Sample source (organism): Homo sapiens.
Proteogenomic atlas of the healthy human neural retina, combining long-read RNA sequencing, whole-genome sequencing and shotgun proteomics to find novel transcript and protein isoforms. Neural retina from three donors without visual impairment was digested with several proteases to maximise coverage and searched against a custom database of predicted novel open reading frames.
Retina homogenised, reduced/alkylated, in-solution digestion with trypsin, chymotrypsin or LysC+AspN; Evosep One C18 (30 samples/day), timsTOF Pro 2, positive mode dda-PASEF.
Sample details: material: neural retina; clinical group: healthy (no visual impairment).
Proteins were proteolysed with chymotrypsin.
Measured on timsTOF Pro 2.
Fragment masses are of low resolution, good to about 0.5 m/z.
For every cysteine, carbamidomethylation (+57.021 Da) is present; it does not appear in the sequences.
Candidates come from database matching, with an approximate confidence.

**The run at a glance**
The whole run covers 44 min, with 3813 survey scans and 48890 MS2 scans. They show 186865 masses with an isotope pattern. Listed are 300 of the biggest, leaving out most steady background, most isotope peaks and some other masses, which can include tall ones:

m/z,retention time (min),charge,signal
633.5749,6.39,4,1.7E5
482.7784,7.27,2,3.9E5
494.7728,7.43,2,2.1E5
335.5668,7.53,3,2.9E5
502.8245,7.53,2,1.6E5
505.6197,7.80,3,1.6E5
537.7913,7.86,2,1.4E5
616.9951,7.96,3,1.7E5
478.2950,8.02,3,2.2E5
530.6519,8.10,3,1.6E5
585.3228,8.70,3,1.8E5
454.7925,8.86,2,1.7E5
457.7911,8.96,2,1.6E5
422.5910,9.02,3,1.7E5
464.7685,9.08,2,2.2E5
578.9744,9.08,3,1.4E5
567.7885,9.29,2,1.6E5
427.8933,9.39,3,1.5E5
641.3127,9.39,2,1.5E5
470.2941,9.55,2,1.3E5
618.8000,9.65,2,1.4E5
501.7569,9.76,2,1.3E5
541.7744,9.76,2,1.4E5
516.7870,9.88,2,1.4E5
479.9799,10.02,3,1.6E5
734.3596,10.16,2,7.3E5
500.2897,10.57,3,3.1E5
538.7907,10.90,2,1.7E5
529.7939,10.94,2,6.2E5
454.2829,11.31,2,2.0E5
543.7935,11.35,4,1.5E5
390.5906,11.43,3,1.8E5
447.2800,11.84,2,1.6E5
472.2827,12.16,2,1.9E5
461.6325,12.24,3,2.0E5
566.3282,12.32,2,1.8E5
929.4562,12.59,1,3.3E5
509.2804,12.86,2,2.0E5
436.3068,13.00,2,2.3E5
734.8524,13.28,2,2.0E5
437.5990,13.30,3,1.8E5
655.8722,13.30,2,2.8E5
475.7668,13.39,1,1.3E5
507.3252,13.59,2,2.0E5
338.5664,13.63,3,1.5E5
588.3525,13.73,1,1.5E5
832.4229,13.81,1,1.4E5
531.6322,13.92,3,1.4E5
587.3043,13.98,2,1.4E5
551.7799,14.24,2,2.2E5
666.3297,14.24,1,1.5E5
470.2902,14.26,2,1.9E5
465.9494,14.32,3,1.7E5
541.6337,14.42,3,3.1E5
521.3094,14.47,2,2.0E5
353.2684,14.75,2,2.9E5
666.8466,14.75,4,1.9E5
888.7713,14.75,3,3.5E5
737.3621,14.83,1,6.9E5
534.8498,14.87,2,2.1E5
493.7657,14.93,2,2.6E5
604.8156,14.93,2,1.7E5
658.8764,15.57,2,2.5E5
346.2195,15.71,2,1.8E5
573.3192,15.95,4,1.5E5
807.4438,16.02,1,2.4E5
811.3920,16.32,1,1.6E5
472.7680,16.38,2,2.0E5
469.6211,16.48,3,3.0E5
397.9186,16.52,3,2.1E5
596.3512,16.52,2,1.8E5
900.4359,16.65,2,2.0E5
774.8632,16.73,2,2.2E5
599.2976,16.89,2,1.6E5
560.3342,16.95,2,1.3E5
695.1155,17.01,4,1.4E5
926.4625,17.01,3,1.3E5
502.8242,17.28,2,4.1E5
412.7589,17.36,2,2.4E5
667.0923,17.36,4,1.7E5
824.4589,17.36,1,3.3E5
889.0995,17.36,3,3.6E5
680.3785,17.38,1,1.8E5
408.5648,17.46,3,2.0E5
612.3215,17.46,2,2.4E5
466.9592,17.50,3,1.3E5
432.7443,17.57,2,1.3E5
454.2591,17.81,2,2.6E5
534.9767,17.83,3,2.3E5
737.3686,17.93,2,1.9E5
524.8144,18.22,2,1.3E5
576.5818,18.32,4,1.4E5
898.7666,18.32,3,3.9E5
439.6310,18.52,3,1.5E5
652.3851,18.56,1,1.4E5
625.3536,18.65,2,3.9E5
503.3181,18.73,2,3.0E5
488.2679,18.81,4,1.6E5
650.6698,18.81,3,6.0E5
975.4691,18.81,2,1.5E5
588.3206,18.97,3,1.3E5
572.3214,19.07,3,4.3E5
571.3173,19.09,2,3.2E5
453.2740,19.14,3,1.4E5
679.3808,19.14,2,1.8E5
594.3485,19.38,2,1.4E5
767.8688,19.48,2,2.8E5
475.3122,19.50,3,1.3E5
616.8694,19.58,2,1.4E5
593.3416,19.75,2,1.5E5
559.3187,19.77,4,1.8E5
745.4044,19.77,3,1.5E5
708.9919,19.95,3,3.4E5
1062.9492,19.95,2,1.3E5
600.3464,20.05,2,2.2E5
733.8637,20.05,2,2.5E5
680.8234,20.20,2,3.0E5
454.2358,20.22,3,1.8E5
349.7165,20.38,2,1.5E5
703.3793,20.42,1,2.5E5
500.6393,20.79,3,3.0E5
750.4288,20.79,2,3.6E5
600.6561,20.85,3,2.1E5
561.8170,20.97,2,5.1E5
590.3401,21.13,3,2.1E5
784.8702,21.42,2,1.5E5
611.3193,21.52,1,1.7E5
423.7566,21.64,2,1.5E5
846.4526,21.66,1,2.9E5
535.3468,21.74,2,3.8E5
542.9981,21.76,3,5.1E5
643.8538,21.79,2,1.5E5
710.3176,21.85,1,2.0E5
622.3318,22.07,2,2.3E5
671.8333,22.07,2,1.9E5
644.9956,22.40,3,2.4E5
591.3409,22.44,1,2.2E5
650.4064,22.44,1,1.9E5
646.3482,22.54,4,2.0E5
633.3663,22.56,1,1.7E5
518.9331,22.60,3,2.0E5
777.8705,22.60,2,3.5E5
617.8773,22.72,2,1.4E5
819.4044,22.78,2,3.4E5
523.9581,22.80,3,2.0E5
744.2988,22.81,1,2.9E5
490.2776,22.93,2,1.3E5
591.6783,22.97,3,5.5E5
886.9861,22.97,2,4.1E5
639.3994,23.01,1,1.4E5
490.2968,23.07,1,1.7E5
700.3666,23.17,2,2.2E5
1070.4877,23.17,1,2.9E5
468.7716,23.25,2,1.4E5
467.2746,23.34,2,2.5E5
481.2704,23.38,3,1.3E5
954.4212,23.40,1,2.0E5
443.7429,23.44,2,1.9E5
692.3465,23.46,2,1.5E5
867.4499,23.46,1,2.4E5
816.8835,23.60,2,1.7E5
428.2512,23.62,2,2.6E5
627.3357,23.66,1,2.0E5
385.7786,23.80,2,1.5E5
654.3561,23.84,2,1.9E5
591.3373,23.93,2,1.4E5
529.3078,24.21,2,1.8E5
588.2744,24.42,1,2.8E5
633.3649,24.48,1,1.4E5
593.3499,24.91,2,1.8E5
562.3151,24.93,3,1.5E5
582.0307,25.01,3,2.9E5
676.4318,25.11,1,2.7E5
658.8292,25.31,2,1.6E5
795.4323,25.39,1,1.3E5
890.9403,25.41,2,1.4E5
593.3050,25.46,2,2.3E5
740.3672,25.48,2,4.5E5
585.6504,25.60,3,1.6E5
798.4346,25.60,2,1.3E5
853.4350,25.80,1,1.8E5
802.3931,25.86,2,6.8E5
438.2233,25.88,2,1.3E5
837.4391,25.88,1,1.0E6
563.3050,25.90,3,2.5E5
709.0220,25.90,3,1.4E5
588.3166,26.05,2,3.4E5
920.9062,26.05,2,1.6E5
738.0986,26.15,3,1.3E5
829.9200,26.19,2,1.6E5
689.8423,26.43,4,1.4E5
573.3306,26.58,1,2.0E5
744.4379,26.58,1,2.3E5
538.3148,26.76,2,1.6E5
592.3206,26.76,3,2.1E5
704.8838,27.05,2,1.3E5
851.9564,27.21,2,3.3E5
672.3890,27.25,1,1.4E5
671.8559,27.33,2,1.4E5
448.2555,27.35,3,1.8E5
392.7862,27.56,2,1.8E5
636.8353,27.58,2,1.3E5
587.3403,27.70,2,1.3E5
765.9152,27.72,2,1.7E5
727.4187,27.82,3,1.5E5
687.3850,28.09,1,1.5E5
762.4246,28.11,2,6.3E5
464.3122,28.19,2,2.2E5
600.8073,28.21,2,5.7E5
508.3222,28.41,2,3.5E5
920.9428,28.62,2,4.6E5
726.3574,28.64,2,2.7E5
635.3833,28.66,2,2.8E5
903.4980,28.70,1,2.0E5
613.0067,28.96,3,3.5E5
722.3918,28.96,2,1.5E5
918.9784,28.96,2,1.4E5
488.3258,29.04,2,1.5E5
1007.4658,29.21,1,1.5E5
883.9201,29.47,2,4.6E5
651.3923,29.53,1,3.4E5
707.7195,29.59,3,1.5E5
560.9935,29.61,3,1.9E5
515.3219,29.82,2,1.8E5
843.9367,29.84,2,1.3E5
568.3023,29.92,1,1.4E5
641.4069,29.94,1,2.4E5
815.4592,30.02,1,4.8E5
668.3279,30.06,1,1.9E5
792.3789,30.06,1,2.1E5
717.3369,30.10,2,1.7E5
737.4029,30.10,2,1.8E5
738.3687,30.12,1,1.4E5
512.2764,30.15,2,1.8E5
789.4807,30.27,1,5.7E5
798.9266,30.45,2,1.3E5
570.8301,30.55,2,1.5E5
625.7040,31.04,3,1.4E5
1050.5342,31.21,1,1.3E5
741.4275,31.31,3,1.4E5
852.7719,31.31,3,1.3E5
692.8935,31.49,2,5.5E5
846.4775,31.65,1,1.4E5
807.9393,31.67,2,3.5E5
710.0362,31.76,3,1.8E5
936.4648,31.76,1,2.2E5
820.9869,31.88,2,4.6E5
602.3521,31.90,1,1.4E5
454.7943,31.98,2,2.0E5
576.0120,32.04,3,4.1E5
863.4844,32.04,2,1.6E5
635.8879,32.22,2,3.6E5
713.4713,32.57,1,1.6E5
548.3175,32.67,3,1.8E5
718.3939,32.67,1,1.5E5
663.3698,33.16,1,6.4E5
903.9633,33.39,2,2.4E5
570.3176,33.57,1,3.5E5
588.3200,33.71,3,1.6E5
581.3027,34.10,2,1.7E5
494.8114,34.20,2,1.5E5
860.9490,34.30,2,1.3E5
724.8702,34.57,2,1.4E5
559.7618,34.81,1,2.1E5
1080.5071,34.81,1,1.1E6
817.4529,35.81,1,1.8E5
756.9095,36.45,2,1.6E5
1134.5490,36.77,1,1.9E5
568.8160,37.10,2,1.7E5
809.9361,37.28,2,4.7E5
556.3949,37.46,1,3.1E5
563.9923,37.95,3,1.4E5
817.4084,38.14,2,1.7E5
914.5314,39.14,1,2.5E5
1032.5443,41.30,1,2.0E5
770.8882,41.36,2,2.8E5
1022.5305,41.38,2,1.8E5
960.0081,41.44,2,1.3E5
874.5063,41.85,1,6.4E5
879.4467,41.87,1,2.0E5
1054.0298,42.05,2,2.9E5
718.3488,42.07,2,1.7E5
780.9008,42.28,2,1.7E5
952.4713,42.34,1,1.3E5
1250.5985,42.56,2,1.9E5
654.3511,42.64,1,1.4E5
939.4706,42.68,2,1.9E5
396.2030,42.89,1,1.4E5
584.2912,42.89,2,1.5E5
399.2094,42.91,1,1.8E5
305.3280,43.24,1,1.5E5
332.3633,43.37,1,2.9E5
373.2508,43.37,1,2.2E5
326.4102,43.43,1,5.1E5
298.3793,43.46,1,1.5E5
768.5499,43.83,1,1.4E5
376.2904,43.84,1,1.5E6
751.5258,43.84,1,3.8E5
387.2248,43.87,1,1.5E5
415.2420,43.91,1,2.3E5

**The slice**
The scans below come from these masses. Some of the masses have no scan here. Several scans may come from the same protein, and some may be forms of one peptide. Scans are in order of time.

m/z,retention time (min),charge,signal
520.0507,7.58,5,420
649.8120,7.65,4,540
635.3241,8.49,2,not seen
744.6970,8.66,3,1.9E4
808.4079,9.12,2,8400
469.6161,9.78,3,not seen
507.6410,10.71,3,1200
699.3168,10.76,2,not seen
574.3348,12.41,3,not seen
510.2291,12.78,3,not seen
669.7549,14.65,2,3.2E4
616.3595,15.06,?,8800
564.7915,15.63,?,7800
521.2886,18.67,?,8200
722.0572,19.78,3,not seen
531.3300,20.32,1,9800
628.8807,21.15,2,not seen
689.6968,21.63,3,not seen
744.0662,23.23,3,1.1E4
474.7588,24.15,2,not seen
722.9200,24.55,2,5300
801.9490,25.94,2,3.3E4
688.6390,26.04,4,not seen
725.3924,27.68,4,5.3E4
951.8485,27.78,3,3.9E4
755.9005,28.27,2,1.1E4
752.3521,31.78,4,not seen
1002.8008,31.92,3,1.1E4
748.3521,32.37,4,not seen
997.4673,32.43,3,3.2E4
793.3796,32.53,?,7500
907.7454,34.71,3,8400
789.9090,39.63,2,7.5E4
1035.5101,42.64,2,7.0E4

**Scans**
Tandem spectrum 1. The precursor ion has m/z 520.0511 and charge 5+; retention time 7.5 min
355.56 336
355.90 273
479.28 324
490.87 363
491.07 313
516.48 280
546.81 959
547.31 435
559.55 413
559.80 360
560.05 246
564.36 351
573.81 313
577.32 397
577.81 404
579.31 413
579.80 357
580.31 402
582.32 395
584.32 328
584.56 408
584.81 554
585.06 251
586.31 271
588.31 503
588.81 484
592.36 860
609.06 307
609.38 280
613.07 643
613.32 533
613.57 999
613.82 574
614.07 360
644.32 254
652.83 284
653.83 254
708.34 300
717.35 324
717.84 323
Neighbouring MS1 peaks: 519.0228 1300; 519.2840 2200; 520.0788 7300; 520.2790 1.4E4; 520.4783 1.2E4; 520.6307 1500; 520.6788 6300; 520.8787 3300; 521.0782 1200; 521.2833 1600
Ion assignments: b5 = 592.36; b11^2+ = 582.32; y12^2+ = 717.35; b4 = 479.28; y12-18^2+ = 708.34; y11^2+ = 652.83; precursor-18^5+ = 516.48; y9^2+ = 560.05
Peptide candidates: {"ARHNLKDAGEAEEGKRDKNDVDE": "very likely, 90%"}
From: S-arrestin (SAG, P10523)

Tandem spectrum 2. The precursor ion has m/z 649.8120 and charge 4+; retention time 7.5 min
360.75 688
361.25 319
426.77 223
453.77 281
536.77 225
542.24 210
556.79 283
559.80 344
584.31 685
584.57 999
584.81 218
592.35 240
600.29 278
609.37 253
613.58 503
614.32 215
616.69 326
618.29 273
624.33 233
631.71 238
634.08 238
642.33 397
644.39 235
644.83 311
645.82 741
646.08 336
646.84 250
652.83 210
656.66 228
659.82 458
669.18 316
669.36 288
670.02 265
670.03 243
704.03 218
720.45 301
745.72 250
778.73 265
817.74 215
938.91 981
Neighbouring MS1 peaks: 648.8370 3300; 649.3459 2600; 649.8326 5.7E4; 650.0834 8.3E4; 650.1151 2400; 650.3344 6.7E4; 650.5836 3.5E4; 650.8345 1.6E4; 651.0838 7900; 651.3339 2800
Same neutral mass as scan 1, at another charge and at about the same time. Recurring here: that scan's b5, y9^2+ and y11^2+.
Ion assignments: y17^2+ = 938.91; b6^2+ = 360.75; y9^2+ = 559.80; y18^3+ = 669.18; b6 = 720.45; b8^2+ = 453.77; b5 = 592.35; y11^2+ = 652.83
Peptide candidates: {"ARHNLKDAGEAEEGKRDKNDVDE": "very likely, 90%"}
From: S-arrestin (SAG, P10523)

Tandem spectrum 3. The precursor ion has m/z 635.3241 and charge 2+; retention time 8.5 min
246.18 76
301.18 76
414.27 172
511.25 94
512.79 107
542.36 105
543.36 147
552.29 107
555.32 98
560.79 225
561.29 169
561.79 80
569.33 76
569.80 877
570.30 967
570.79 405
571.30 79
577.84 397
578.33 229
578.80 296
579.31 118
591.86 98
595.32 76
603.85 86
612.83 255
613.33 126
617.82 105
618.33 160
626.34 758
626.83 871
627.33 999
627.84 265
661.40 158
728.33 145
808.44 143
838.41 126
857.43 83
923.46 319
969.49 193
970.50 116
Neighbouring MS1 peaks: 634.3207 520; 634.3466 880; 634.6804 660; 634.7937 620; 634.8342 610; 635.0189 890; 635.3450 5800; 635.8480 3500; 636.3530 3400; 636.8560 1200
Ion assignments: b10^2+ = 569.80; precursor-18^2+ = 626.34; y10^2+ = 577.84; b8 = 923.46; y8 = 969.49; b4 = 414.27; b6-18 = 661.40; y6 = 728.33; b7 = 808.44; y7-18 = 838.41; y8 isotope = 970.50; b9^2+ = 512.79; b5 = 542.36; b3 = 301.18; y2 = 246.18
Peptide candidates: {"DGKIKHEDTNL": "likely, 70%", "DGKLKHEDTNL": "long shot, 25%"}
The I/L forms fit the peaks equally well.
From: S-arrestin (SAG, P10523) (or a close relative)

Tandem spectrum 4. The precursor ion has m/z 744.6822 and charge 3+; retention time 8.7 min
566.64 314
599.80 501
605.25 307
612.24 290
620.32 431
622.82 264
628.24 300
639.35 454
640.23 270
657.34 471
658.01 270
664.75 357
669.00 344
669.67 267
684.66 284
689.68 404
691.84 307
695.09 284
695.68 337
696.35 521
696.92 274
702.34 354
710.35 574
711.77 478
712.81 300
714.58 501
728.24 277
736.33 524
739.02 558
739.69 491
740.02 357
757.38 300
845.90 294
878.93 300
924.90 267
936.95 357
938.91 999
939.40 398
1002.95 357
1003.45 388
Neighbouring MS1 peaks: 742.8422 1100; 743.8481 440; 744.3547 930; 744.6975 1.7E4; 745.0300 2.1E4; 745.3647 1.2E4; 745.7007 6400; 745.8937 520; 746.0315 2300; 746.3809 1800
Ion assignments: y17^2+ = 938.91; precursor-18^3+ = 739.02; y18^2+ = 1003.45; b14^2+ = 757.38; b16^2+ = 878.93; y15^2+ = 845.90; b7 = 728.24
Peptide candidates: {"NLKDAGEAEEGKRDKNDVDE": "very likely, 90%"}
From: S-arrestin (SAG, P10523)

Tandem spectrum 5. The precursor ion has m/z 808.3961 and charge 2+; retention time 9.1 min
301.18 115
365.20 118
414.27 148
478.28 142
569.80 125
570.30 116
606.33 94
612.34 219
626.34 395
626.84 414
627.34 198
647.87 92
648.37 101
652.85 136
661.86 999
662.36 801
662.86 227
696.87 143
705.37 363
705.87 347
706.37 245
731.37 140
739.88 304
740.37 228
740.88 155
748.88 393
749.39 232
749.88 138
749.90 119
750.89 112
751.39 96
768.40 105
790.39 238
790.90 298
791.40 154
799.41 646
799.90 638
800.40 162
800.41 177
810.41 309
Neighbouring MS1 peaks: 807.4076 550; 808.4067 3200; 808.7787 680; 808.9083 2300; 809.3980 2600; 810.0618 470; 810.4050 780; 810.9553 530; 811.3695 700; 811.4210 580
Ion assignments: b12^2+ = 661.86; precursor-18^2+ = 799.41; b11^2+ = 626.34; b14^2+ = 748.88; b13^2+ = 705.37; b7-18 or y8-18 = 790.39; b4 = 414.27; y5 = 478.28; y4 = 365.20; b3 = 301.18
Peptide candidates: {"DGKIKHEDTNLASST": "likely, 75%", "DGKLKHEDTNLASST": "long shot, 20%"}
The I/L forms fit the peaks equally well.
From: S-arrestin (SAG, P10523) (or a close relative)

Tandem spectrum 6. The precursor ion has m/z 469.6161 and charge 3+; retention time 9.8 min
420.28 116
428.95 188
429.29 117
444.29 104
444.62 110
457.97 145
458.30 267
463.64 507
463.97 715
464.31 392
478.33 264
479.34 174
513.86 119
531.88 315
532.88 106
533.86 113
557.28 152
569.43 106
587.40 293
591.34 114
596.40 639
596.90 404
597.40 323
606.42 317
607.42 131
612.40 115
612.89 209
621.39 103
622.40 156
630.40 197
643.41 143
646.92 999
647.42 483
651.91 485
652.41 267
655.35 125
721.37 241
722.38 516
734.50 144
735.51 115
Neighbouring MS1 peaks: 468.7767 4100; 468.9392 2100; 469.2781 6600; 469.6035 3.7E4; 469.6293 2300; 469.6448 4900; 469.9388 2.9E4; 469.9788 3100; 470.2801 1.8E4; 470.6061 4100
Ion assignments: y11^2+ = 646.92; precursor-18^3+ = 463.97; y10^2+ = 596.40; y5 = 606.42; y9^2+ = 531.88; y4 = 478.33; b5-17 = 557.28; y6 = 734.50; y5 isotope = 607.42; b11^2+ = 621.39
Peptide candidates: {"NTEKTVKKIKAF": "near certain, 99%"}
From: S-arrestin (SAG, P10523)

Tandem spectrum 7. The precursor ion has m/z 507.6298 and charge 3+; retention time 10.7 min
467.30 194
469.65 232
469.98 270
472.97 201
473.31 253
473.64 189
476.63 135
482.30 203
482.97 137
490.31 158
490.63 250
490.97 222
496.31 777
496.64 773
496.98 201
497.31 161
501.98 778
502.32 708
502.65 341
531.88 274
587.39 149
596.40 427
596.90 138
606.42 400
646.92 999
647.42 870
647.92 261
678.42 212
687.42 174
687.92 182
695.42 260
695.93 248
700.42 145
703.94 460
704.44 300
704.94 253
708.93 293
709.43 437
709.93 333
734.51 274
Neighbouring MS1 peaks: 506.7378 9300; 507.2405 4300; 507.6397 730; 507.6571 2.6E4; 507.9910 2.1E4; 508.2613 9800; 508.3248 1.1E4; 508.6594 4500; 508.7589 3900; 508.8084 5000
Against scan 6, the neutral mass is about 114.04 Da heavier. Shared peaks include scan 6's y5, y6, y9^2+, y10^2+ and y11^2+. Shifted by that mass, divided by the ion's charge: scan 6's b11^2+ to 678.42 (b12^2+ here).
Ion assignments: y11^2+ = 646.92; precursor-18^3+ = 501.98; y12^2+ = 703.94; y10^2+ = 596.40; y5 = 606.42; y9^2+ = 531.88; y6 = 734.51; b12^2+ = 678.42; b5 or y10-18^2+ = 587.39
Peptide candidates: {"NNTEKTVKKIKAF": "near certain, 99%"}
From: S-arrestin (SAG, P10523)

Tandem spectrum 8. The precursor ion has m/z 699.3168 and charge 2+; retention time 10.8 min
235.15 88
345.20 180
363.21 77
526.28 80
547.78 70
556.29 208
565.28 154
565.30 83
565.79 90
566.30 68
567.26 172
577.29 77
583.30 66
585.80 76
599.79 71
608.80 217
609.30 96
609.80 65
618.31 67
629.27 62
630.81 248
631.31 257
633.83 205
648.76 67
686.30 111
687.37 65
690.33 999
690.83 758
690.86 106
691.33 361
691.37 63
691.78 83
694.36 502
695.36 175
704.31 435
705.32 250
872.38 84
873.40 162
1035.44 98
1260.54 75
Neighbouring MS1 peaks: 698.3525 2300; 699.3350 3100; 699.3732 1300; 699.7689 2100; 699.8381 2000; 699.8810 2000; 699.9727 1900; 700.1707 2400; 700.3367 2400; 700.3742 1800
Ion assignments: precursor-18^2+ = 690.33; y6 = 694.36; b6 = 704.31; b6 isotope = 705.32; y11^2+ = 630.81; b11^2+ = 608.80; b3-18 = 345.20; y6 isotope = 695.36; b10^2+ = 565.28; b6-18 = 686.30; y9 = 1035.44; b2 = 235.15; b8 = 872.38; y4 = 526.28; b3 = 363.21; y11 = 1260.54; b11-18^2+ = 599.79
Peptide candidates: {"HPQPEDPAKESY": "near certain, 99%"}
From: S-arrestin (SAG, P10523)

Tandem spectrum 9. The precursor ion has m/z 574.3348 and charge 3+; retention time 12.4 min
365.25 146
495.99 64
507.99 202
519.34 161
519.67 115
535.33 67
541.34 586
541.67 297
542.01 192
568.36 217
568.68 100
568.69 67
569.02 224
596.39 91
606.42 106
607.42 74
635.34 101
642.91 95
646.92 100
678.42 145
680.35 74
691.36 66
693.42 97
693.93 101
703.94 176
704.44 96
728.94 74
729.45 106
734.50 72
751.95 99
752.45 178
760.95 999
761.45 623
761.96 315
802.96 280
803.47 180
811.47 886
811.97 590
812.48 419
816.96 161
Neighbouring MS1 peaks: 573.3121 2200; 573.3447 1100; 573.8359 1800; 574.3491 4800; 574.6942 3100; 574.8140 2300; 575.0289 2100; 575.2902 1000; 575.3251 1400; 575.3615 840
Compared with scan 7, the neutral mass is about 200.12 Da heavier. Shared peaks include that scan's y5, y6, y10^2+, y11^2+ and y12^2+.
Ion assignments: y13^2+ = 760.95; y14^2+ = 811.47; y14^3+ = 541.34; precursor-18^3+ = 568.36; y12^2+ = 703.94; y3 = 365.25; y5 = 606.42; y11^2+ = 646.92; y10^2+ = 596.39; y6 = 734.50
Peptide candidates: {"VTNNTEKTVKKIKAF": "near certain, 99%"}
From: S-arrestin (SAG, P10523)

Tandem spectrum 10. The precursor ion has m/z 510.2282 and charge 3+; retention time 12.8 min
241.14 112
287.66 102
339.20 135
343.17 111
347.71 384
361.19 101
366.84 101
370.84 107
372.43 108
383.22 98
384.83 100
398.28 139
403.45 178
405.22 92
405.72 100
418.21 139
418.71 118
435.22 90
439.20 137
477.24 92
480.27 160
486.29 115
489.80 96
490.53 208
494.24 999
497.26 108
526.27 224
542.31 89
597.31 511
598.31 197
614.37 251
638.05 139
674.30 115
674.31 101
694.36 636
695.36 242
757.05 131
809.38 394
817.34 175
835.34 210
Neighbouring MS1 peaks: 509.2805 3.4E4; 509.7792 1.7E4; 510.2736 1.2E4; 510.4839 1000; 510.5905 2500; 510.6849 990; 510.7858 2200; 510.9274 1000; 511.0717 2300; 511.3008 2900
Against scan 8, the neutral mass is about 131.04 Da heavier. Shared peaks include scan 8's y4 and y6. Shifted by that mass, divided by the ion's charge: scan 8's b3 to 494.24 (b4 here), b6 to 835.34 (b7 here), b11^2+ to 674.30 (b12^2+ here).
Ion assignments: b4 = 494.24; y6 = 694.36; y5 = 597.31; y7 = 809.38; y6^2+ = 347.71; y6 isotope = 695.36; y4 = 526.27; b7 = 835.34; y5 isotope = 598.31; b7-18 = 817.34; y3 = 398.28; b7^2+ = 418.21; b12^2+ = 674.30; a2 = 241.14; y7^2+ = 405.22; b4-17 = 477.24
Peptide candidates: {"MHPQPEDPAKESY": "near certain, 99%"}
From: S-arrestin (SAG, P10523)

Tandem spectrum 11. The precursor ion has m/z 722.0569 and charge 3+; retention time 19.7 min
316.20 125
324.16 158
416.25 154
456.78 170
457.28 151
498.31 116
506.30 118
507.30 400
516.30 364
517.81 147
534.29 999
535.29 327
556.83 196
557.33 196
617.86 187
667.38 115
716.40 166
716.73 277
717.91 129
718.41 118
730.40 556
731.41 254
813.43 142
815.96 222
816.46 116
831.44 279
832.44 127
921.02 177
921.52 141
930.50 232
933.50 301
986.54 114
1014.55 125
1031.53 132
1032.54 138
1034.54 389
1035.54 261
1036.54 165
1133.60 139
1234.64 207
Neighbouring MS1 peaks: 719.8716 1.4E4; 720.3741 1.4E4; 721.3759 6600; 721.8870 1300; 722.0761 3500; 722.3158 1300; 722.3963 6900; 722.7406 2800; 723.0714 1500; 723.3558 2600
Ion assignments: b5 = 534.29; b7 or b14^2+ = 730.40; b10-18^2+ = 507.30; y9 = 1034.54; b10^2+ or b5-18 = 516.30; b5 isotope = 535.29; y8 = 933.50; b8 = 831.44; y9 isotope = 1035.54; b9 = 930.50; y15^2+ = 815.96; y11 = 1234.64; b11-18^2+ = 556.83; y11^2+ = 617.86; y17^2+ = 921.02; precursor-18^3+ = 716.40; b3 = 324.16; b8^2+ = 416.25; y4-18 = 457.28; y9^2+ = 517.81; b8-18 = 813.43; y10 = 1133.60; b10 = 1031.53; b8 isotope = 832.44; b6^2+ = 316.20; y19^2+ = 1014.55; a5 or y14-18^3+ = 506.30; y12^2+ = 667.38
Peptide candidates: {"HGEPIPVTVTVTNNTEKTVK": "near certain, 99%"}
From: S-arrestin (SAG, P10523)

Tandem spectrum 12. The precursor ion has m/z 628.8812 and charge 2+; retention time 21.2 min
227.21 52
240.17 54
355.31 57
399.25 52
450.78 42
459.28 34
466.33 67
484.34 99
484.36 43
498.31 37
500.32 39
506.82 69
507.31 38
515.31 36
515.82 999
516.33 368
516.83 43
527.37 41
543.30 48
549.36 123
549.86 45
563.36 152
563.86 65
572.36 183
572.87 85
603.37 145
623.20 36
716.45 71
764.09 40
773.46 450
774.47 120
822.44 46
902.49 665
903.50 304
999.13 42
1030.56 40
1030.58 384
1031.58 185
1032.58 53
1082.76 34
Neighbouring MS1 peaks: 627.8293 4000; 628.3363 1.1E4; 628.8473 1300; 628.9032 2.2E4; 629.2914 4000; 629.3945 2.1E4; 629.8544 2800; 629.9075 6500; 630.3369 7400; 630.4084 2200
Ion assignments: y9^2+ = 515.82; y8 = 902.49; y7 = 773.46; y9 = 1030.58; y8 isotope = 903.50; y9 isotope = 1031.58; y10^2+ = 572.36; b10^2+ or y10-18^2+ = 563.36; y5 = 603.37; y7 isotope = 774.47; b4 = 484.34; y6 = 716.45; y9-18^2+ = 506.82; b4-18 = 466.33; b3 = 355.31; b2 = 227.21
Peptide candidates: {"IIKEGIDRTVL": "near certain, 99%"}
From: S-arrestin (SAG, P10523)

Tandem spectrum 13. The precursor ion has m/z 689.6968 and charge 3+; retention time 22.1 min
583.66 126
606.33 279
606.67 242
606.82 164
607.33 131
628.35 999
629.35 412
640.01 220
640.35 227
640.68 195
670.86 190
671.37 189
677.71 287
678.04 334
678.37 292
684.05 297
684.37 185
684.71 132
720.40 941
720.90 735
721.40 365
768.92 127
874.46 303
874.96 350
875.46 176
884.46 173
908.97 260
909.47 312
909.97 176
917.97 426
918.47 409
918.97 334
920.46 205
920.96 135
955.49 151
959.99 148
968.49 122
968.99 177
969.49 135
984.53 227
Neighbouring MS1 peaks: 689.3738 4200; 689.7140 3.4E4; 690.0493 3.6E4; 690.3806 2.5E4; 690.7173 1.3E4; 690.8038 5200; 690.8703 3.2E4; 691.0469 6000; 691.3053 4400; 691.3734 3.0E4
Ion assignments: y6 = 628.35; b13^2+ = 720.40; b17^2+ = 917.97; y6 isotope = 629.35; b16^2+ = 874.46; y9 or y18^2+ = 984.53; y17^2+ = 920.46; b12^2+ = 670.86; b8 = 884.46; b11^2+ = 606.82; b9 = 955.49; b14^2+ = 768.92; b18^2+ = 968.49
Peptide candidates: {"VKPVAMEEAQEKVPPNSTL": "near certain, 99%"}
From: S-arrestin (SAG, P10523)

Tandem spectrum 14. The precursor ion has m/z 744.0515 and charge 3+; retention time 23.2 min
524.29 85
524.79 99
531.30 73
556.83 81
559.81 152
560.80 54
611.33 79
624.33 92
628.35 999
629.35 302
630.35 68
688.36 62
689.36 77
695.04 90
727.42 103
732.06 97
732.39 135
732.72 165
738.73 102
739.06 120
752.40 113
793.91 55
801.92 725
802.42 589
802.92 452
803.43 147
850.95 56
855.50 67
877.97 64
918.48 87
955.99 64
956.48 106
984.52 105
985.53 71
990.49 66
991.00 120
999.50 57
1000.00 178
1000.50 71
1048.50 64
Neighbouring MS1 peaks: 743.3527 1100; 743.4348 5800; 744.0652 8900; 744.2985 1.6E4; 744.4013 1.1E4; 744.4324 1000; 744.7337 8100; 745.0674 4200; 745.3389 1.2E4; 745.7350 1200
Compared with scan 13, this peptide measures about 163.06 Da heavier. Recurring here: scan 13's y6. Moved by the same mass, divided by the ion's charge: scan 13's b11^2+ to 688.36 (b12^2+ here), b12^2+ to 752.40 (b13^2+ here), b13^2+ to 801.92 (b14^2+ here), b16^2+ to 956.48 (b17^2+ here), b17^2+ to 1000.00 (b18^2+ here).
Ion assignments: y6 = 628.35; b14^2+ = 801.92; y6 isotope = 629.35; b18^2+ = 1000.00; b10^2+ = 559.81; b13^2+ = 752.40; b17^2+ = 956.48; y9 or y18^2+ = 984.52; y7 = 727.42; b8 = 918.48; b9^2+ = 524.29; y10^2+ = 556.83; y6-17 = 611.33; y5 = 531.30; y8 = 855.50; b18-18^2+ = 990.49; b12^2+ = 688.36
Peptide candidates: {"YVKPVAMEEAQEKVPPNSTL": "near certain, 99%"}
From: S-arrestin (SAG, P10523)

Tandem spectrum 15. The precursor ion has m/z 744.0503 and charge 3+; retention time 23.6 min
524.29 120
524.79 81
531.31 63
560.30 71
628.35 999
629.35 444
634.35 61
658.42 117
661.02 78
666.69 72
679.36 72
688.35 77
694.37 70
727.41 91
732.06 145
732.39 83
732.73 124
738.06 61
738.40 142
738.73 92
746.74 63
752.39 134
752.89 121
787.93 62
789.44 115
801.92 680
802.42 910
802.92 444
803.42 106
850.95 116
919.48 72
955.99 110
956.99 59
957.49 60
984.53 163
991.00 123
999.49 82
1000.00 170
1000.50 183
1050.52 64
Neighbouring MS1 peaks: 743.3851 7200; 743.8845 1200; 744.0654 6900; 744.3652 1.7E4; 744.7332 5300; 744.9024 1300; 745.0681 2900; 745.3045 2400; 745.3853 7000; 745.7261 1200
Same precursor as scan 14 and at about the same time. Recurring here: scan 14's b12^2+, b13^2+, b14^2+, b17^2+, b18^2+, y5, y6 and y7.
Ion assignments: y6 = 628.35; b14^2+ = 801.92; y6 isotope = 629.35; b18^2+ = 1000.00; y9 = 984.53; precursor-18^3+ = 738.40; b13^2+ = 752.39; b18-17^2+ or b18-18^2+ = 991.00; b9^2+ = 524.29; b6 = 658.42; b7 = 789.44; b17^2+ = 955.99; y7 = 727.41; b12^2+ = 688.35; b12-18^2+ = 679.36; b19^2+ = 1050.52; y5 = 531.31
Peptide candidates: {"YVKPVAMEEAQEKVPPNSTL": "near certain, 99%"}
From: S-arrestin (SAG, P10523)

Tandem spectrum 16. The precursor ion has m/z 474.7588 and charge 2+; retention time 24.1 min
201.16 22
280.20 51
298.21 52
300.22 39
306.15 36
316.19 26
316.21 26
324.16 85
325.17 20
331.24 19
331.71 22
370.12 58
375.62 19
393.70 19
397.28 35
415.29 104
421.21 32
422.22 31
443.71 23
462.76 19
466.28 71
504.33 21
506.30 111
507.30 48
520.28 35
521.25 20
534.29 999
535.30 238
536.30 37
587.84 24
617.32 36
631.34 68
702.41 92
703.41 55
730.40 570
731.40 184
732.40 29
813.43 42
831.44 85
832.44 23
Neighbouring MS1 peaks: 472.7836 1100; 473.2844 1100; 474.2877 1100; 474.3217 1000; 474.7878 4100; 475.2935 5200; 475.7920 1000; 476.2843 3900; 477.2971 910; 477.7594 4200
Relative to scan 11, the neutral mass is about 1215.65 Da lighter. The peaks in common include scan 11's b3, b5 and b8.
Ion assignments: b5 = 534.29; b7 = 730.40; b5 isotope = 535.30; b7 isotope = 731.40; a5 = 506.30; y4 = 415.29; a7 = 702.41; b8 = 831.44; b3 = 324.16; b6 = 631.34; b8-18 = 813.43; y3-18 = 300.22; b3-18 = 306.15; y4-18 = 397.28; b4 = 421.21; b8 isotope = 832.44; y2-18 = 201.16
Peptide candidates: {"HGEPIPVTV": "near certain, 99%"}
From: S-arrestin (SAG, P10523)

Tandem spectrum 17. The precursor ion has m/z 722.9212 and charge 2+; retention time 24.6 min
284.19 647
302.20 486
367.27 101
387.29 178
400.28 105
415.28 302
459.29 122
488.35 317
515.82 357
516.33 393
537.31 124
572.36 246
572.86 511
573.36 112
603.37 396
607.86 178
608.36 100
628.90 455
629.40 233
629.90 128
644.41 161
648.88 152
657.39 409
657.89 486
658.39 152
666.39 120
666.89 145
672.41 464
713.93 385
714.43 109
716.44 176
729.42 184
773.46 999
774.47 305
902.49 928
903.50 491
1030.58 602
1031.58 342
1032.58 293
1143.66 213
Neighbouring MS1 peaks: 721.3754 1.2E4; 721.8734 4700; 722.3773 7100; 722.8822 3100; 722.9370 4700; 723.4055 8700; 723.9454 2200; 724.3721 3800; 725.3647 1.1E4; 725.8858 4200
Against scan 12, this peptide measures about 188.08 Da heavier. Shared peaks include that scan's y5, y6, y7, y8, y9, y9^2+ and y10^2+. Shifted by that mass: scan 12's b2 to 415.28 (b4 here), b4 to 672.41 (b6 here).
Ion assignments: y7 = 773.46; y8 = 902.49; b3-18 = 284.19; y9 = 1030.58; y8 isotope = 903.50; b3 = 302.20; b6 = 672.41; y11^2+ = 628.90; b12^2+ = 657.39; y5 = 603.37; precursor-18^2+ = 713.93; y9^2+ = 515.82; y9 isotope = 1031.58; y4 = 488.35; y7 isotope = 774.47; b4 = 415.28; y10^2+ = 572.36; y10 = 1143.66; b7 = 729.42; b11^2+ = 607.86; a4 or y7^2+ = 387.29; y6 = 716.44; a6 = 644.41
Peptide candidates: {"STIIKEGIDRTVL": "near certain, 99%"}
From: S-arrestin (SAG, P10523)

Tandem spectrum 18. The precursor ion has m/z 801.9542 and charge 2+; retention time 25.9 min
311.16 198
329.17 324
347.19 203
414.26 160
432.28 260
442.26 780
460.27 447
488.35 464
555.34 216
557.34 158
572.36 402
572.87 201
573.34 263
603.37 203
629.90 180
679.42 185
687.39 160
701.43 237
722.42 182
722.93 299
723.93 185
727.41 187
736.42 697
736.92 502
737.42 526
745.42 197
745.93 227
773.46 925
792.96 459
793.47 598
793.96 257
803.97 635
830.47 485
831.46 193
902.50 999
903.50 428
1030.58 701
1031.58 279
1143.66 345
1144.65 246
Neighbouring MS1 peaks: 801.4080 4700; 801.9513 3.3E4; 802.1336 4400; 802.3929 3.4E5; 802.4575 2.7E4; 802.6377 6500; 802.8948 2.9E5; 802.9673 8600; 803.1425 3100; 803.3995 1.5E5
Compared with scan 17, the neutral mass is about 158.07 Da heavier. The peaks in common include scan 17's y4, y5, y7, y8, y9, y10 and y10^2+. Moved by the same mass, divided by the ion's charge: that scan's b3 to 460.27 (b5 here), b4 to 573.34 (b6 here), b6 to 830.47 (b8 here), b12^2+ to 736.42 (b14^2+ here).
Ion assignments: y8 = 902.50; y7 = 773.46; b5-18 = 442.26; y9 = 1030.58; b14^2+ = 736.42; b8 = 830.47; y4 = 488.35; precursor-18^2+ = 792.96; b5 = 460.27; y8 isotope = 903.50; y10^2+ = 572.36; y10 = 1143.66; b4-18 = 329.17; y13^2+ = 722.93; y9 isotope = 1031.58; b6 = 573.34; a5 = 432.28; y10 isotope = 1144.65; b7 = 701.43; b6-18 = 555.34; b4 = 347.19; y5 = 603.37; b8 isotope = 831.46; y12^2+ = 679.42
Peptide candidates: {"ASSTIIKEGIDRTVL": "near certain, 99%"}
From: S-arrestin (SAG, P10523)

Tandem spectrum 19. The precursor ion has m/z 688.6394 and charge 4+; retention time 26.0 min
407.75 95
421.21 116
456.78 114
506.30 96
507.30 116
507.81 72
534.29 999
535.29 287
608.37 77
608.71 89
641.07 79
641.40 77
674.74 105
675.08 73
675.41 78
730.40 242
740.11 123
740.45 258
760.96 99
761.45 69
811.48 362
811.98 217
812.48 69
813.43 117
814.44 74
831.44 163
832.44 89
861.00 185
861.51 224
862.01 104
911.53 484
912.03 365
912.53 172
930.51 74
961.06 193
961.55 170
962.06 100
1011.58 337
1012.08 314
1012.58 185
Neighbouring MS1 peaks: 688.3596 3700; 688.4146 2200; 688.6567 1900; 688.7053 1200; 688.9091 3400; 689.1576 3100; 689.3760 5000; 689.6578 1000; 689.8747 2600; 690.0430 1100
Relative to scan 11, the neutral mass is about 587.38 Da heavier. Shared peaks include scan 11's b5, b8 and b9. Shifted by that mass, divided by the ion's charge: that scan's y9^2+ to 811.48 (y14^2+ here), y11^2+ to 911.53 (y16^2+ here), y12^2+ to 961.06 (y17^2+ here).
Ion assignments: b5 = 534.29; y16^2+ = 911.53; y14^2+ = 811.48; y18^2+ = 1011.58; b5 isotope = 535.29; y20^3+ = 740.45; b7 or b14^2+ = 730.40; y17^2+ = 961.06; y15^2+ = 861.00; b8 = 831.44; b8-18 = 813.43; b4 = 421.21; y13^2+ = 760.96; a5 = 506.30; b8 isotope = 832.44; y17^3+ = 641.40; b9 = 930.51; b8-18 isotope = 814.44; y18^3+ = 675.08; y13^3+ = 507.81
Peptide candidates: {"HGEPIPVTVTVTNNTEKTVKKIKAF": "very likely, 90%"}
From: S-arrestin (SAG, P10523)

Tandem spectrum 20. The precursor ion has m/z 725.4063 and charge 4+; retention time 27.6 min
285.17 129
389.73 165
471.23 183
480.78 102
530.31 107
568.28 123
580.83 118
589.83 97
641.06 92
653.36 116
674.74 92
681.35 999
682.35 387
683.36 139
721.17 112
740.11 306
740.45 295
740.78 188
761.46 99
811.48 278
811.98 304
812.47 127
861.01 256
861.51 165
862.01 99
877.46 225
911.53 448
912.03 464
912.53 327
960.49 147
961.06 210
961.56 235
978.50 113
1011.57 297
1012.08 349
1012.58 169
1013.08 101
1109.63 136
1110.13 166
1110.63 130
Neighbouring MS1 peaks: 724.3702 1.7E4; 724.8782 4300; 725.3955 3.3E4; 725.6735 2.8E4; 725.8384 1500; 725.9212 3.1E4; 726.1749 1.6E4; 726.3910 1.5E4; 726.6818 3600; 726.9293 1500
Compared with scan 19, the neutral mass is about 147.07 Da heavier. The peaks in common include scan 19's y14^2+, y15^2+, y16^2+, y17^2+ and y20^3+. Moved by the same mass: scan 19's b4 to 568.28 (b5 here), b5 to 681.35 (b6 here), b8 to 978.50 (b9 here).
Ion assignments: b6 = 681.35; y16^2+ = 911.53; b6 isotope = 682.35; y18^2+ = 1012.08; y20^3+ = 740.11; y14^2+ = 811.48; y15^2+ = 861.01; b8 = 877.46; y17^2+ = 961.06; b4 = 471.23; y20^2+ = 1110.13; b7^2+ = 389.73; b9-18 = 960.49; b2 = 285.17; b5 = 568.28; a6 = 653.36; b9 = 978.50; precursor-18^4+ = 721.17; b11^2+ = 589.83
Peptide candidates: {"FHGEPIPVTVTVTNNTEKTVKKIKAF": "very likely, 90%"}
From: S-arrestin (SAG, P10523)

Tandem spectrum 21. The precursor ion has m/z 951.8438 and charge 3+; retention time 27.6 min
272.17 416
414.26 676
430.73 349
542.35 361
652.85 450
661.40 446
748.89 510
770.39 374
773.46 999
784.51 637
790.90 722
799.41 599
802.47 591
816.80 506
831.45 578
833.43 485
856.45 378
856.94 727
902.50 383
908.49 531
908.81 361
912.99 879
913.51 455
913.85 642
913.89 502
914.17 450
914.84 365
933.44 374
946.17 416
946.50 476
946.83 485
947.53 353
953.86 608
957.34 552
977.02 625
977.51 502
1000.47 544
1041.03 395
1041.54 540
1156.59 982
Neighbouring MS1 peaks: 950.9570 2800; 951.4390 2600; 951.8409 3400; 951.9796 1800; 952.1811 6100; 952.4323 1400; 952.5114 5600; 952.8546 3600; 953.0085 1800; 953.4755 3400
Ion assignments: y7 = 773.46; y21^2+ = 1156.59; b4 = 414.26; b18^2+ = 977.02; b15^2+ = 799.41; b19^2+ = 1041.54; b25^3+ = 908.49; b14^2+ = 748.89; precursor-18^3+ = 946.17; y8 = 902.50; b5 = 542.35
Peptide candidates: {"DGKIKHEDTNLASSTIIKEGIDRTVL": "very likely, 90%"}
From: S-arrestin (SAG, P10523)

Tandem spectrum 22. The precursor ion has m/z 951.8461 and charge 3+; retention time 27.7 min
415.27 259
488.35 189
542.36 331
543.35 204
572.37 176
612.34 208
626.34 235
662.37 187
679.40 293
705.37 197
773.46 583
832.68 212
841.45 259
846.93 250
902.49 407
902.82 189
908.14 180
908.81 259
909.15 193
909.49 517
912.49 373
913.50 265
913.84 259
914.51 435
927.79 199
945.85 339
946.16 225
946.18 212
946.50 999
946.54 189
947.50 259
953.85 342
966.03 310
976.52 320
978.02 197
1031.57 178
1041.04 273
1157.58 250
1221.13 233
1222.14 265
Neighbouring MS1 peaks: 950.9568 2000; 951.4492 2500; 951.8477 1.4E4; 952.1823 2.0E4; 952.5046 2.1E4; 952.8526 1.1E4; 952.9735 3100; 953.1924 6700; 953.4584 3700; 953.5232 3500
The same precursor as scan 21 and at about the same time. The peaks in common include that scan's b5, b18^2+, b19^2+, y7 and y8.
Ion assignments: y7 = 773.46; y8 = 902.49; b17^2+ = 912.49; precursor-18^3+ = 945.85; b5 = 542.36; b18^2+ = 976.52; y18^2+ = 966.03; b6 = 679.40; b19^2+ = 1041.04; y25^3+ = 913.84; b16-18^2+ = 846.93; b11^2+ = 626.34; y22^2+ = 1221.13; b13^2+ = 705.37; y4 = 488.35; y10^2+ = 572.37
Peptide candidates: {"DGKIKHEDTNLASSTIIKEGIDRTVL": "very likely, 90%"}
From: S-arrestin (SAG, P10523)

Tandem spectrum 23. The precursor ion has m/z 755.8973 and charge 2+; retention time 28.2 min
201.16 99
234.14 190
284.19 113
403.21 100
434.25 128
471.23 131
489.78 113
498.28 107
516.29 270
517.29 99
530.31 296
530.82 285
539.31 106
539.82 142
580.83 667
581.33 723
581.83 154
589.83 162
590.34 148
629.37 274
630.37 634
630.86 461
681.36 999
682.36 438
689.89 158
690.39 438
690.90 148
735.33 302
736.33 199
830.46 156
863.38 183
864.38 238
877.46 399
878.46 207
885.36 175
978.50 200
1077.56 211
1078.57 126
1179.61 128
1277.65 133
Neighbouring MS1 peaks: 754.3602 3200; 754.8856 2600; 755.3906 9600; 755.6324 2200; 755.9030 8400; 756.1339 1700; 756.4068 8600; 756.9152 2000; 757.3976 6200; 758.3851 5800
Against scan 20, this peptide measures about 1387.82 Da lighter. The peaks in common include that scan's b4, b6, b8, b9 and b11^2+.
Ion assignments: b6 = 681.36; b6 isotope = 682.36; b8 = 877.46; y5-17 = 516.29; b10 = 1077.56; b8 isotope = 878.46; b9 = 978.50; y2 = 234.14; b11^2+ = 589.83; b13^2+ = 689.89; y8 = 830.46; b12 = 1277.65; b4 = 471.23; y4 = 434.25; b10 isotope = 1078.57; b9^2+ = 489.78; b10^2+ = 539.31; y5-17 isotope = 517.29
Peptide candidates: {"FHGEPIPVTVTVTN": "near certain, 99%"}
From: S-arrestin (SAG, P10523)

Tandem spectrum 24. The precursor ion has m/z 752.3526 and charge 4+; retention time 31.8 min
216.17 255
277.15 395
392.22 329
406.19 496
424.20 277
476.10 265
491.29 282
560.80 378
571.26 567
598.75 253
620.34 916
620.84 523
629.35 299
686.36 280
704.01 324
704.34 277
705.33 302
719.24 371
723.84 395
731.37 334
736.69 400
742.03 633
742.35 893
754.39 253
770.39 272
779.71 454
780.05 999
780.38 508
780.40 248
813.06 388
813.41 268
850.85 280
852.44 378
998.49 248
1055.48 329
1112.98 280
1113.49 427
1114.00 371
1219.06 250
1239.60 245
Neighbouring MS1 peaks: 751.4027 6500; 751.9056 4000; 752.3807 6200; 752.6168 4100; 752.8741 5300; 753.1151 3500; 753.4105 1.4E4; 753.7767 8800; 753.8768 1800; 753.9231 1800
Ion assignments: b20^3+ = 780.05; b19^3+ = 742.35; y4 = 571.26; b21^3+ = 813.06; b9^2+ = 560.80; b18^2+ = 1055.48; b18^3+ = 704.01; y14-18^2+ = 850.85; b19^2+ = 1112.98; y3 = 424.20; b21^2+ = 1219.06
Peptide candidates: {"RLM(ox)HPQPEDPAKESYQDANLVFEEF": "very likely, 90%"}
From: S-arrestin (SAG, P10523)

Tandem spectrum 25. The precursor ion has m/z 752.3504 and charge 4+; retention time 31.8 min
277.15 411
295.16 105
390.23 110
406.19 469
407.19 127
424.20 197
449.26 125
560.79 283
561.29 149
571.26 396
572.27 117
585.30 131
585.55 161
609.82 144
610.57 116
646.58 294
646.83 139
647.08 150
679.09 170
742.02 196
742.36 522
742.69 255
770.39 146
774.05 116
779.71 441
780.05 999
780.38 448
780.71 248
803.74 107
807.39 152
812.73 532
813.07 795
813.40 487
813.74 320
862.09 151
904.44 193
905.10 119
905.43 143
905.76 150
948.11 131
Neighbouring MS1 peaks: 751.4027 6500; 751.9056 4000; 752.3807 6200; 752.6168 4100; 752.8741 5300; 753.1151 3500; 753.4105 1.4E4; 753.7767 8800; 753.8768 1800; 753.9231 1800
The same precursor as scan 24 and at about the same time. Recurring here: scan 24's b9^2+, b19^3+, b20^3+, b21^3+, y3 and y4.
Ion assignments: b20^3+ = 780.05; b21^3+ = 813.07; b19^3+ = 742.36; y4 = 571.26; b9^2+ = 560.79; y3 = 424.20; b22^3+ = 862.09; b24^3+ = 948.11; b23^3+ = 905.10; y4 isotope = 572.27; b6^2+ = 390.23; y2 = 295.16
Peptide candidates: {"RLM(ox)HPQPEDPAKESYQDANLVFEEF": "very likely, 90%"}
From: S-arrestin (SAG, P10523)

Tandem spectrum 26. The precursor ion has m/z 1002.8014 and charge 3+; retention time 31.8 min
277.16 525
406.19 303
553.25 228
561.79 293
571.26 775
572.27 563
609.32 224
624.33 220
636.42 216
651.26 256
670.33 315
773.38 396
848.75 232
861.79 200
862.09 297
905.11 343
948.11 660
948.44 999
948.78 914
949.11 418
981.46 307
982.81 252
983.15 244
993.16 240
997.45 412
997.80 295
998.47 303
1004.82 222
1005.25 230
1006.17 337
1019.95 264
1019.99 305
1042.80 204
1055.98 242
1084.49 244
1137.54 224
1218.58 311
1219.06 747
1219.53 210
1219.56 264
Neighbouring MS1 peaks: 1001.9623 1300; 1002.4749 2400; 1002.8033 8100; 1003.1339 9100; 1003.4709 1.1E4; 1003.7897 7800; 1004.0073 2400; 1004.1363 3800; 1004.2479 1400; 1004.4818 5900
The same neutral mass as scan 25, at another charge and at about the same time. Recurring here: scan 25's b22^3+, b23^3+, b24^3+ and y4.
Ion assignments: y4 = 571.26; b21^2+ = 1219.06; b24^3+ = 948.11; b13^2+ = 773.38; b23^3+ = 905.11; y5 = 670.33; b17^2+ = 1019.99; b22^3+ = 862.09; b5 = 651.26; b18^2+ = 1055.98; y4-18 = 553.25; b10^2+ = 609.32
Peptide candidates: {"RLM(ox)HPQPEDPAKESYQDANLVFEEF": "very likely, 90%"}
From: S-arrestin (SAG, P10523)

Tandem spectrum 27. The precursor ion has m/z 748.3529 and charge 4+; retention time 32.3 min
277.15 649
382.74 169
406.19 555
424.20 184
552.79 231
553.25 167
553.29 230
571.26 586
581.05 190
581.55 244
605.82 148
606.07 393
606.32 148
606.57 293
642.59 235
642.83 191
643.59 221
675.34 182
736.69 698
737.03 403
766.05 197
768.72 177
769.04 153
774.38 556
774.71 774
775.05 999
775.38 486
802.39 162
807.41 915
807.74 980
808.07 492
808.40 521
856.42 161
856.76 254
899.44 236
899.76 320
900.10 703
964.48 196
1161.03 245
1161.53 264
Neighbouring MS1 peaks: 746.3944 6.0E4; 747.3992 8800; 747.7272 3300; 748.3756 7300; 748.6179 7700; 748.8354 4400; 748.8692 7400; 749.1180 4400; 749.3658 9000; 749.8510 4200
Compared with scan 25, the neutral mass is about 15.99 Da lighter. The peaks in common include scan 25's y3 and y4. Shifted by that mass, divided by the ion's charge: that scan's b9^2+ to 552.79, b19^3+ to 736.69, b20^3+ to 774.71, b21^3+ to 807.74, b22^3+ to 856.76.
Ion assignments: b21^3+ = 807.74; b20^3+ = 774.71; b19^3+ = 736.69; y4 = 571.26; b23^3+ = 899.76; b20^2+ = 1161.53; b22^3+ = 856.76; b9^2+ = 552.79; y3 = 424.20; b17^3+ = 675.34
Peptide candidates: {"RLMHPQPEDPAKESYQDANLVFEEF": "very likely, 90%"}
From: S-arrestin (SAG, P10523)

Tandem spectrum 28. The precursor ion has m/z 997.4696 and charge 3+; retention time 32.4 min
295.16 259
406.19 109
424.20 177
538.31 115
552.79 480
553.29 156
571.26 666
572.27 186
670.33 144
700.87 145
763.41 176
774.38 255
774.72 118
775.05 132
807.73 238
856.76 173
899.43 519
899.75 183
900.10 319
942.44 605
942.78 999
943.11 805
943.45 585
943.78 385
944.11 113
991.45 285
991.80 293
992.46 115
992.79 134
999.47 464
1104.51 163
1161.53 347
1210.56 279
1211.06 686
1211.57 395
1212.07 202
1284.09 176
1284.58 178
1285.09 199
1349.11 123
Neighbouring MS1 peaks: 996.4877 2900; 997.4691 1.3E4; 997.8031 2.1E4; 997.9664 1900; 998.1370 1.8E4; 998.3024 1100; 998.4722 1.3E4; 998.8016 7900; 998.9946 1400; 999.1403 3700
The same neutral mass as scan 27, in a different charge state and at about the same time. Recurring here: that scan's b9^2+, b20^2+, b20^3+, b21^3+, b22^3+, b23^3+, y3 and y4.
Ion assignments: b24^3+ = 942.78; b21^2+ = 1211.06; y4 = 571.26; b23^3+ = 899.43; b9^2+ = 552.79; y10 = 1211.57; b20^2+ = 1161.53; precursor-18^3+ = 991.80; y2 = 295.16; b20^3+ = 774.38; b21^3+ = 807.73; y4 isotope = 572.27; b22^2+ = 1284.58; y3 = 424.20; b6 = 763.41; b22^3+ = 856.76; b9 or b19^2+ = 1104.51; b12^2+ = 700.87; y5 = 670.33; b23^2+ = 1349.11; b4 = 538.31; y3-18 = 406.19
Peptide candidates: {"RLMHPQPEDPAKESYQDANLVFEEF": "very likely, 90%"}
From: S-arrestin (SAG, P10523)

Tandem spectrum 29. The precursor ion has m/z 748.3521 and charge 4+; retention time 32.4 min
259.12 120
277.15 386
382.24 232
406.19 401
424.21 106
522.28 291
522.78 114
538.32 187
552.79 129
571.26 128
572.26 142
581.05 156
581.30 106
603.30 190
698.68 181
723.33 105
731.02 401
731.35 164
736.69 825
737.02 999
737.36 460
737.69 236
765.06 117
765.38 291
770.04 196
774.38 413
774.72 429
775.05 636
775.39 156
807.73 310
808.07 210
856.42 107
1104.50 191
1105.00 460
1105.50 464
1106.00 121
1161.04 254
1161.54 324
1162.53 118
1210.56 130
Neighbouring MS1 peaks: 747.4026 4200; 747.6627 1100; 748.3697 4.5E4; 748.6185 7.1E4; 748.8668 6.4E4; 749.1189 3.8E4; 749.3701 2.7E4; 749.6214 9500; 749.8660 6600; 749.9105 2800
The same precursor as scan 27 and at about the same time. The peaks in common include scan 27's b9^2+, b19^3+, b20^2+, b20^3+, b21^3+, y3 and y4.
Ion assignments: b19^3+ = 737.02; b19^2+ = 1105.00; b20^3+ = 774.72; b20^2+ = 1161.54; b21^3+ = 807.73; b13^2+ or y6-18 = 765.38; b6^2+ = 382.24; b4 = 538.32; b21^2+ = 1210.56; b9^2+ = 552.79; y4 = 571.26; y3 = 424.21
Peptide candidates: {"RLMHPQPEDPAKESYQDANLVFEEF": "very likely, 90%"}
From: S-arrestin (SAG, P10523)

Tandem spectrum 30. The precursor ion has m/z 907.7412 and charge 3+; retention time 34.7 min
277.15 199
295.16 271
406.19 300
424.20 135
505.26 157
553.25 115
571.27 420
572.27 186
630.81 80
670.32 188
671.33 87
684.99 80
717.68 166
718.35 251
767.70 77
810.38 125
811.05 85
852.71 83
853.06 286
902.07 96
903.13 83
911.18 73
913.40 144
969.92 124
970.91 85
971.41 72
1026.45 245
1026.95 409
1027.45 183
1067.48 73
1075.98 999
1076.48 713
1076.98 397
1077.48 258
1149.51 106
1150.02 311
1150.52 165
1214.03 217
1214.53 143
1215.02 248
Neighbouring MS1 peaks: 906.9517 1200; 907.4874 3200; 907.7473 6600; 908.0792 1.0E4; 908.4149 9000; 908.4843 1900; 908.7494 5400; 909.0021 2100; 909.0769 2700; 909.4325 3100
Compared with scan 29, the neutral mass is about 269.18 Da lighter. Recurring here: that scan's y3 and y4. Moved by the same mass, divided by the ion's charge: that scan's b19^2+ to 969.92 (b17^2+ here), b20^2+ to 1026.95 (b18^2+ here), b20^3+ to 684.99 (b18^3+ here), b21^2+ to 1075.98 (b19^2+ here).
Ion assignments: b19^2+ = 1075.98; y4 = 571.27; b18^2+ = 1026.95; b20^2+ = 1150.02; y3-18 = 406.19; b22^3+ = 853.06; y2 = 295.16; b21^2+ = 1214.03; y2-18 = 277.15; y5 = 670.32; y4 isotope = 572.27; y3 = 424.20; b17^2+ = 969.92; y4-18 = 553.25; precursor-18^3+ = 902.07; y5 isotope = 671.33; b14-18^2+ = 811.05; b18^3+ = 684.99; b11^2+ = 630.81
Peptide candidates: {"MHPQPEDPAKESYQDANLVFEEF": "very likely, 90%"}
From: S-arrestin (SAG, P10523)

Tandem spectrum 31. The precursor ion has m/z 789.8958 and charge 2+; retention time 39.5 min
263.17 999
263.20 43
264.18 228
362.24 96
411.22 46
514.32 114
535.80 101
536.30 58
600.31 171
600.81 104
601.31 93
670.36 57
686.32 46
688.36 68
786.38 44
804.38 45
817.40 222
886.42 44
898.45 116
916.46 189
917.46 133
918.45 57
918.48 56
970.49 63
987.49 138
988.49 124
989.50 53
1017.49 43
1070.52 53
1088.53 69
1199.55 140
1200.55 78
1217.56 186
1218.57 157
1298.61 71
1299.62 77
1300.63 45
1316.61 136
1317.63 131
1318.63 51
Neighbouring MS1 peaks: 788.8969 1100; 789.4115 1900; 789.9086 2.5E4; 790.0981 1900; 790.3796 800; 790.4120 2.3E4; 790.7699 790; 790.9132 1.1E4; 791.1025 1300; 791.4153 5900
Ion assignments: y2 = 263.17; b8 = 817.40; b9 = 916.46; b12 = 1217.56; b12 isotope = 1218.57; b12-18 = 1199.55; b10 = 987.49; b13 = 1316.61; b9 isotope = 917.46; b13 isotope = 1317.63; b9-18 = 898.45; b5 = 514.32; y3 = 362.24; b6 = 601.31; b12-18 isotope = 1200.55; b13-17 = 1299.62; b13-18 = 1298.61; b11 = 1088.53; b7 = 688.36; b10-17 = 970.49; b7-18 = 670.36; b11-18 = 1070.52; b13-17 isotope = 1300.63
Peptide candidates: {"LGELTSSEVATEVPF": "near certain, 99%"}
From: S-arrestin (SAG, P10523)

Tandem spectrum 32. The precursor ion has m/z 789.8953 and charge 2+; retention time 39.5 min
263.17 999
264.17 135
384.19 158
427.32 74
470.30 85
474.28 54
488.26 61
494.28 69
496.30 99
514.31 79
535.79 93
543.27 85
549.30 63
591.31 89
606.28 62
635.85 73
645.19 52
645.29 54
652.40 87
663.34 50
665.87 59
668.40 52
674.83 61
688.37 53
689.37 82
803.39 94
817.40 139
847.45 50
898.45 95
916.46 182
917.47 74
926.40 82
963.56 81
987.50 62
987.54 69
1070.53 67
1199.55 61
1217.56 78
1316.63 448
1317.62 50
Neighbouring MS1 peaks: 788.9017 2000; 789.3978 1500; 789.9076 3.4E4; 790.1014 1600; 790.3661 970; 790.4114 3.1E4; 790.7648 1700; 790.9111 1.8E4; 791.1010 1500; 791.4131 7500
Same precursor as scan 31 and at about the same time. The peaks in common include that scan's b5, b7, b8, b9, b10, b12, b13 and y2.
Ion assignments: y2 = 263.17; b13 = 1316.63; b9 = 916.46; b8 = 817.40; b5-18 = 496.30; b9-18 = 898.45; b5 = 514.31; b12 = 1217.56; b9 isotope = 917.47; b10 = 987.54; b11-18 = 1070.53; b12-18 = 1199.55; y6-18 = 645.29; y4-17 = 474.28; b7 = 688.37; y6 = 663.34; b13 isotope = 1317.62
Peptide candidates: {"LGELTSSEVATEVPF": "near certain, 99%"}
From: S-arrestin (SAG, P10523)

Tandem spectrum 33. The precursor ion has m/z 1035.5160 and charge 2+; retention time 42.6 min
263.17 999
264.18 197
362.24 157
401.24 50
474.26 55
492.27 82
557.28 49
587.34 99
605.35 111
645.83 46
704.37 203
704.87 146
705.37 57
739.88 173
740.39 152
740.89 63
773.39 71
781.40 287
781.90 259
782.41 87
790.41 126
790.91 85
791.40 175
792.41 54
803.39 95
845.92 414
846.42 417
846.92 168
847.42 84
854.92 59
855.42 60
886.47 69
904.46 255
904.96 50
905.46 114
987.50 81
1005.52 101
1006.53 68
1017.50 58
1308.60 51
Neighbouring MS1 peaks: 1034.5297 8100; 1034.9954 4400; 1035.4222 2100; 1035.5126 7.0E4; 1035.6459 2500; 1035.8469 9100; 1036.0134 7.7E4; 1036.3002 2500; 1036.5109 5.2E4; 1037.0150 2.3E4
Compared with scan 31, this peptide measures about 491.24 Da heavier. Recurring here: scan 31's y2 and y3. Moved by the same mass: scan 31's b5 to 1005.52 (b10 here), b8 to 1308.60 (b13 here).
Ion assignments: y2 = 263.17; b9 = 904.46; b8 = 791.40; y3 = 362.24; b6 = 605.35; b10 = 1005.52; b6-18 = 587.34; b5 = 492.27; b10-18 = 987.50; b8-18 = 773.39; b9-18 = 886.47; b10 isotope = 1006.53; b5-18 = 474.26; b8 isotope = 792.41; b13 = 1308.60
Peptide candidates: {"TVSGFLGELTSSEVATEVPF": "very likely, 90%"}
From: S-arrestin (SAG, P10523)

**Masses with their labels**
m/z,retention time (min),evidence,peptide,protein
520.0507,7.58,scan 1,ARHNLKDAGEAEEGKRDKNDVDE,SAG
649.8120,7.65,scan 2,ARHNLKDAGEAEEGKRDKNDVDE,SAG
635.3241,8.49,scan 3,DGKIKHEDTNL (I or L uncertain),SAG (or a close relative)
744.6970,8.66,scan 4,NLKDAGEAEEGKRDKNDVDE,SAG
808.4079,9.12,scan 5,DGKIKHEDTNLASST (I or L uncertain),SAG (or a close relative)
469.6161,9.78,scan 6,NTEKTVKKIKAF,SAG
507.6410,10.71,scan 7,NNTEKTVKKIKAF,SAG
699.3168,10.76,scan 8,HPQPEDPAKESY,SAG
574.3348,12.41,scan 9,VTNNTEKTVKKIKAF,SAG
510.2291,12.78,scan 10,MHPQPEDPAKESY,SAG
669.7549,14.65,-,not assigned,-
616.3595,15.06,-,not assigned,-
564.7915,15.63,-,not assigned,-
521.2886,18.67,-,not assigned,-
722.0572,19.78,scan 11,HGEPIPVTVTVTNNTEKTVK,SAG
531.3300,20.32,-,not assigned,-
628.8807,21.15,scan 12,IIKEGIDRTVL,SAG
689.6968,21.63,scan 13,VKPVAMEEAQEKVPPNSTL,SAG
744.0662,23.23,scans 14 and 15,YVKPVAMEEAQEKVPPNSTL,SAG
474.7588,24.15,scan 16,HGEPIPVTV,SAG
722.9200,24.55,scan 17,STIIKEGIDRTVL,SAG
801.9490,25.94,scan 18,ASSTIIKEGIDRTVL,SAG
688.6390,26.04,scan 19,HGEPIPVTVTVTNNTEKTVKKIKAF,SAG
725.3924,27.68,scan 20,FHGEPIPVTVTVTNNTEKTVKKIKAF,SAG
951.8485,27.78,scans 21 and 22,DGKIKHEDTNLASSTIIKEGIDRTVL,SAG
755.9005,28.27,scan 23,FHGEPIPVTVTVTN,SAG
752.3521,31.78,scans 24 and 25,RLM(ox)HPQPEDPAKESYQDANLVFEEF,SAG
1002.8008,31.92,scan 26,RLM(ox)HPQPEDPAKESYQDANLVFEEF,SAG
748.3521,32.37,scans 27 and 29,RLMHPQPEDPAKESYQDANLVFEEF,SAG
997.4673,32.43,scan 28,RLMHPQPEDPAKESYQDANLVFEEF,SAG
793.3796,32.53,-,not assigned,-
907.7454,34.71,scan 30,MHPQPEDPAKESYQDANLVFEEF,SAG
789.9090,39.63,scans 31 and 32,LGELTSSEVATEVPF,SAG
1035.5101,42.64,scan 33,TVSGFLGELTSSEVATEVPF,SAG

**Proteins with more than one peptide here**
- Scans 1, 2, 3, 4, 5, 6, 7, 8, 9, 10, 11, 12, 13, 14, 15, 16, 17, 18, 19, 20, 21, 22, 23, 24, 25, 26, 27, 28, 29, 30, 31, 32 and 33: 24 peptides of S-arrestin (SAG, P10523). These scans cover residues 219-244, 259-278, 300-325 and 338-405 of its 405 residues. 2 of the peptides could also come from a close relative.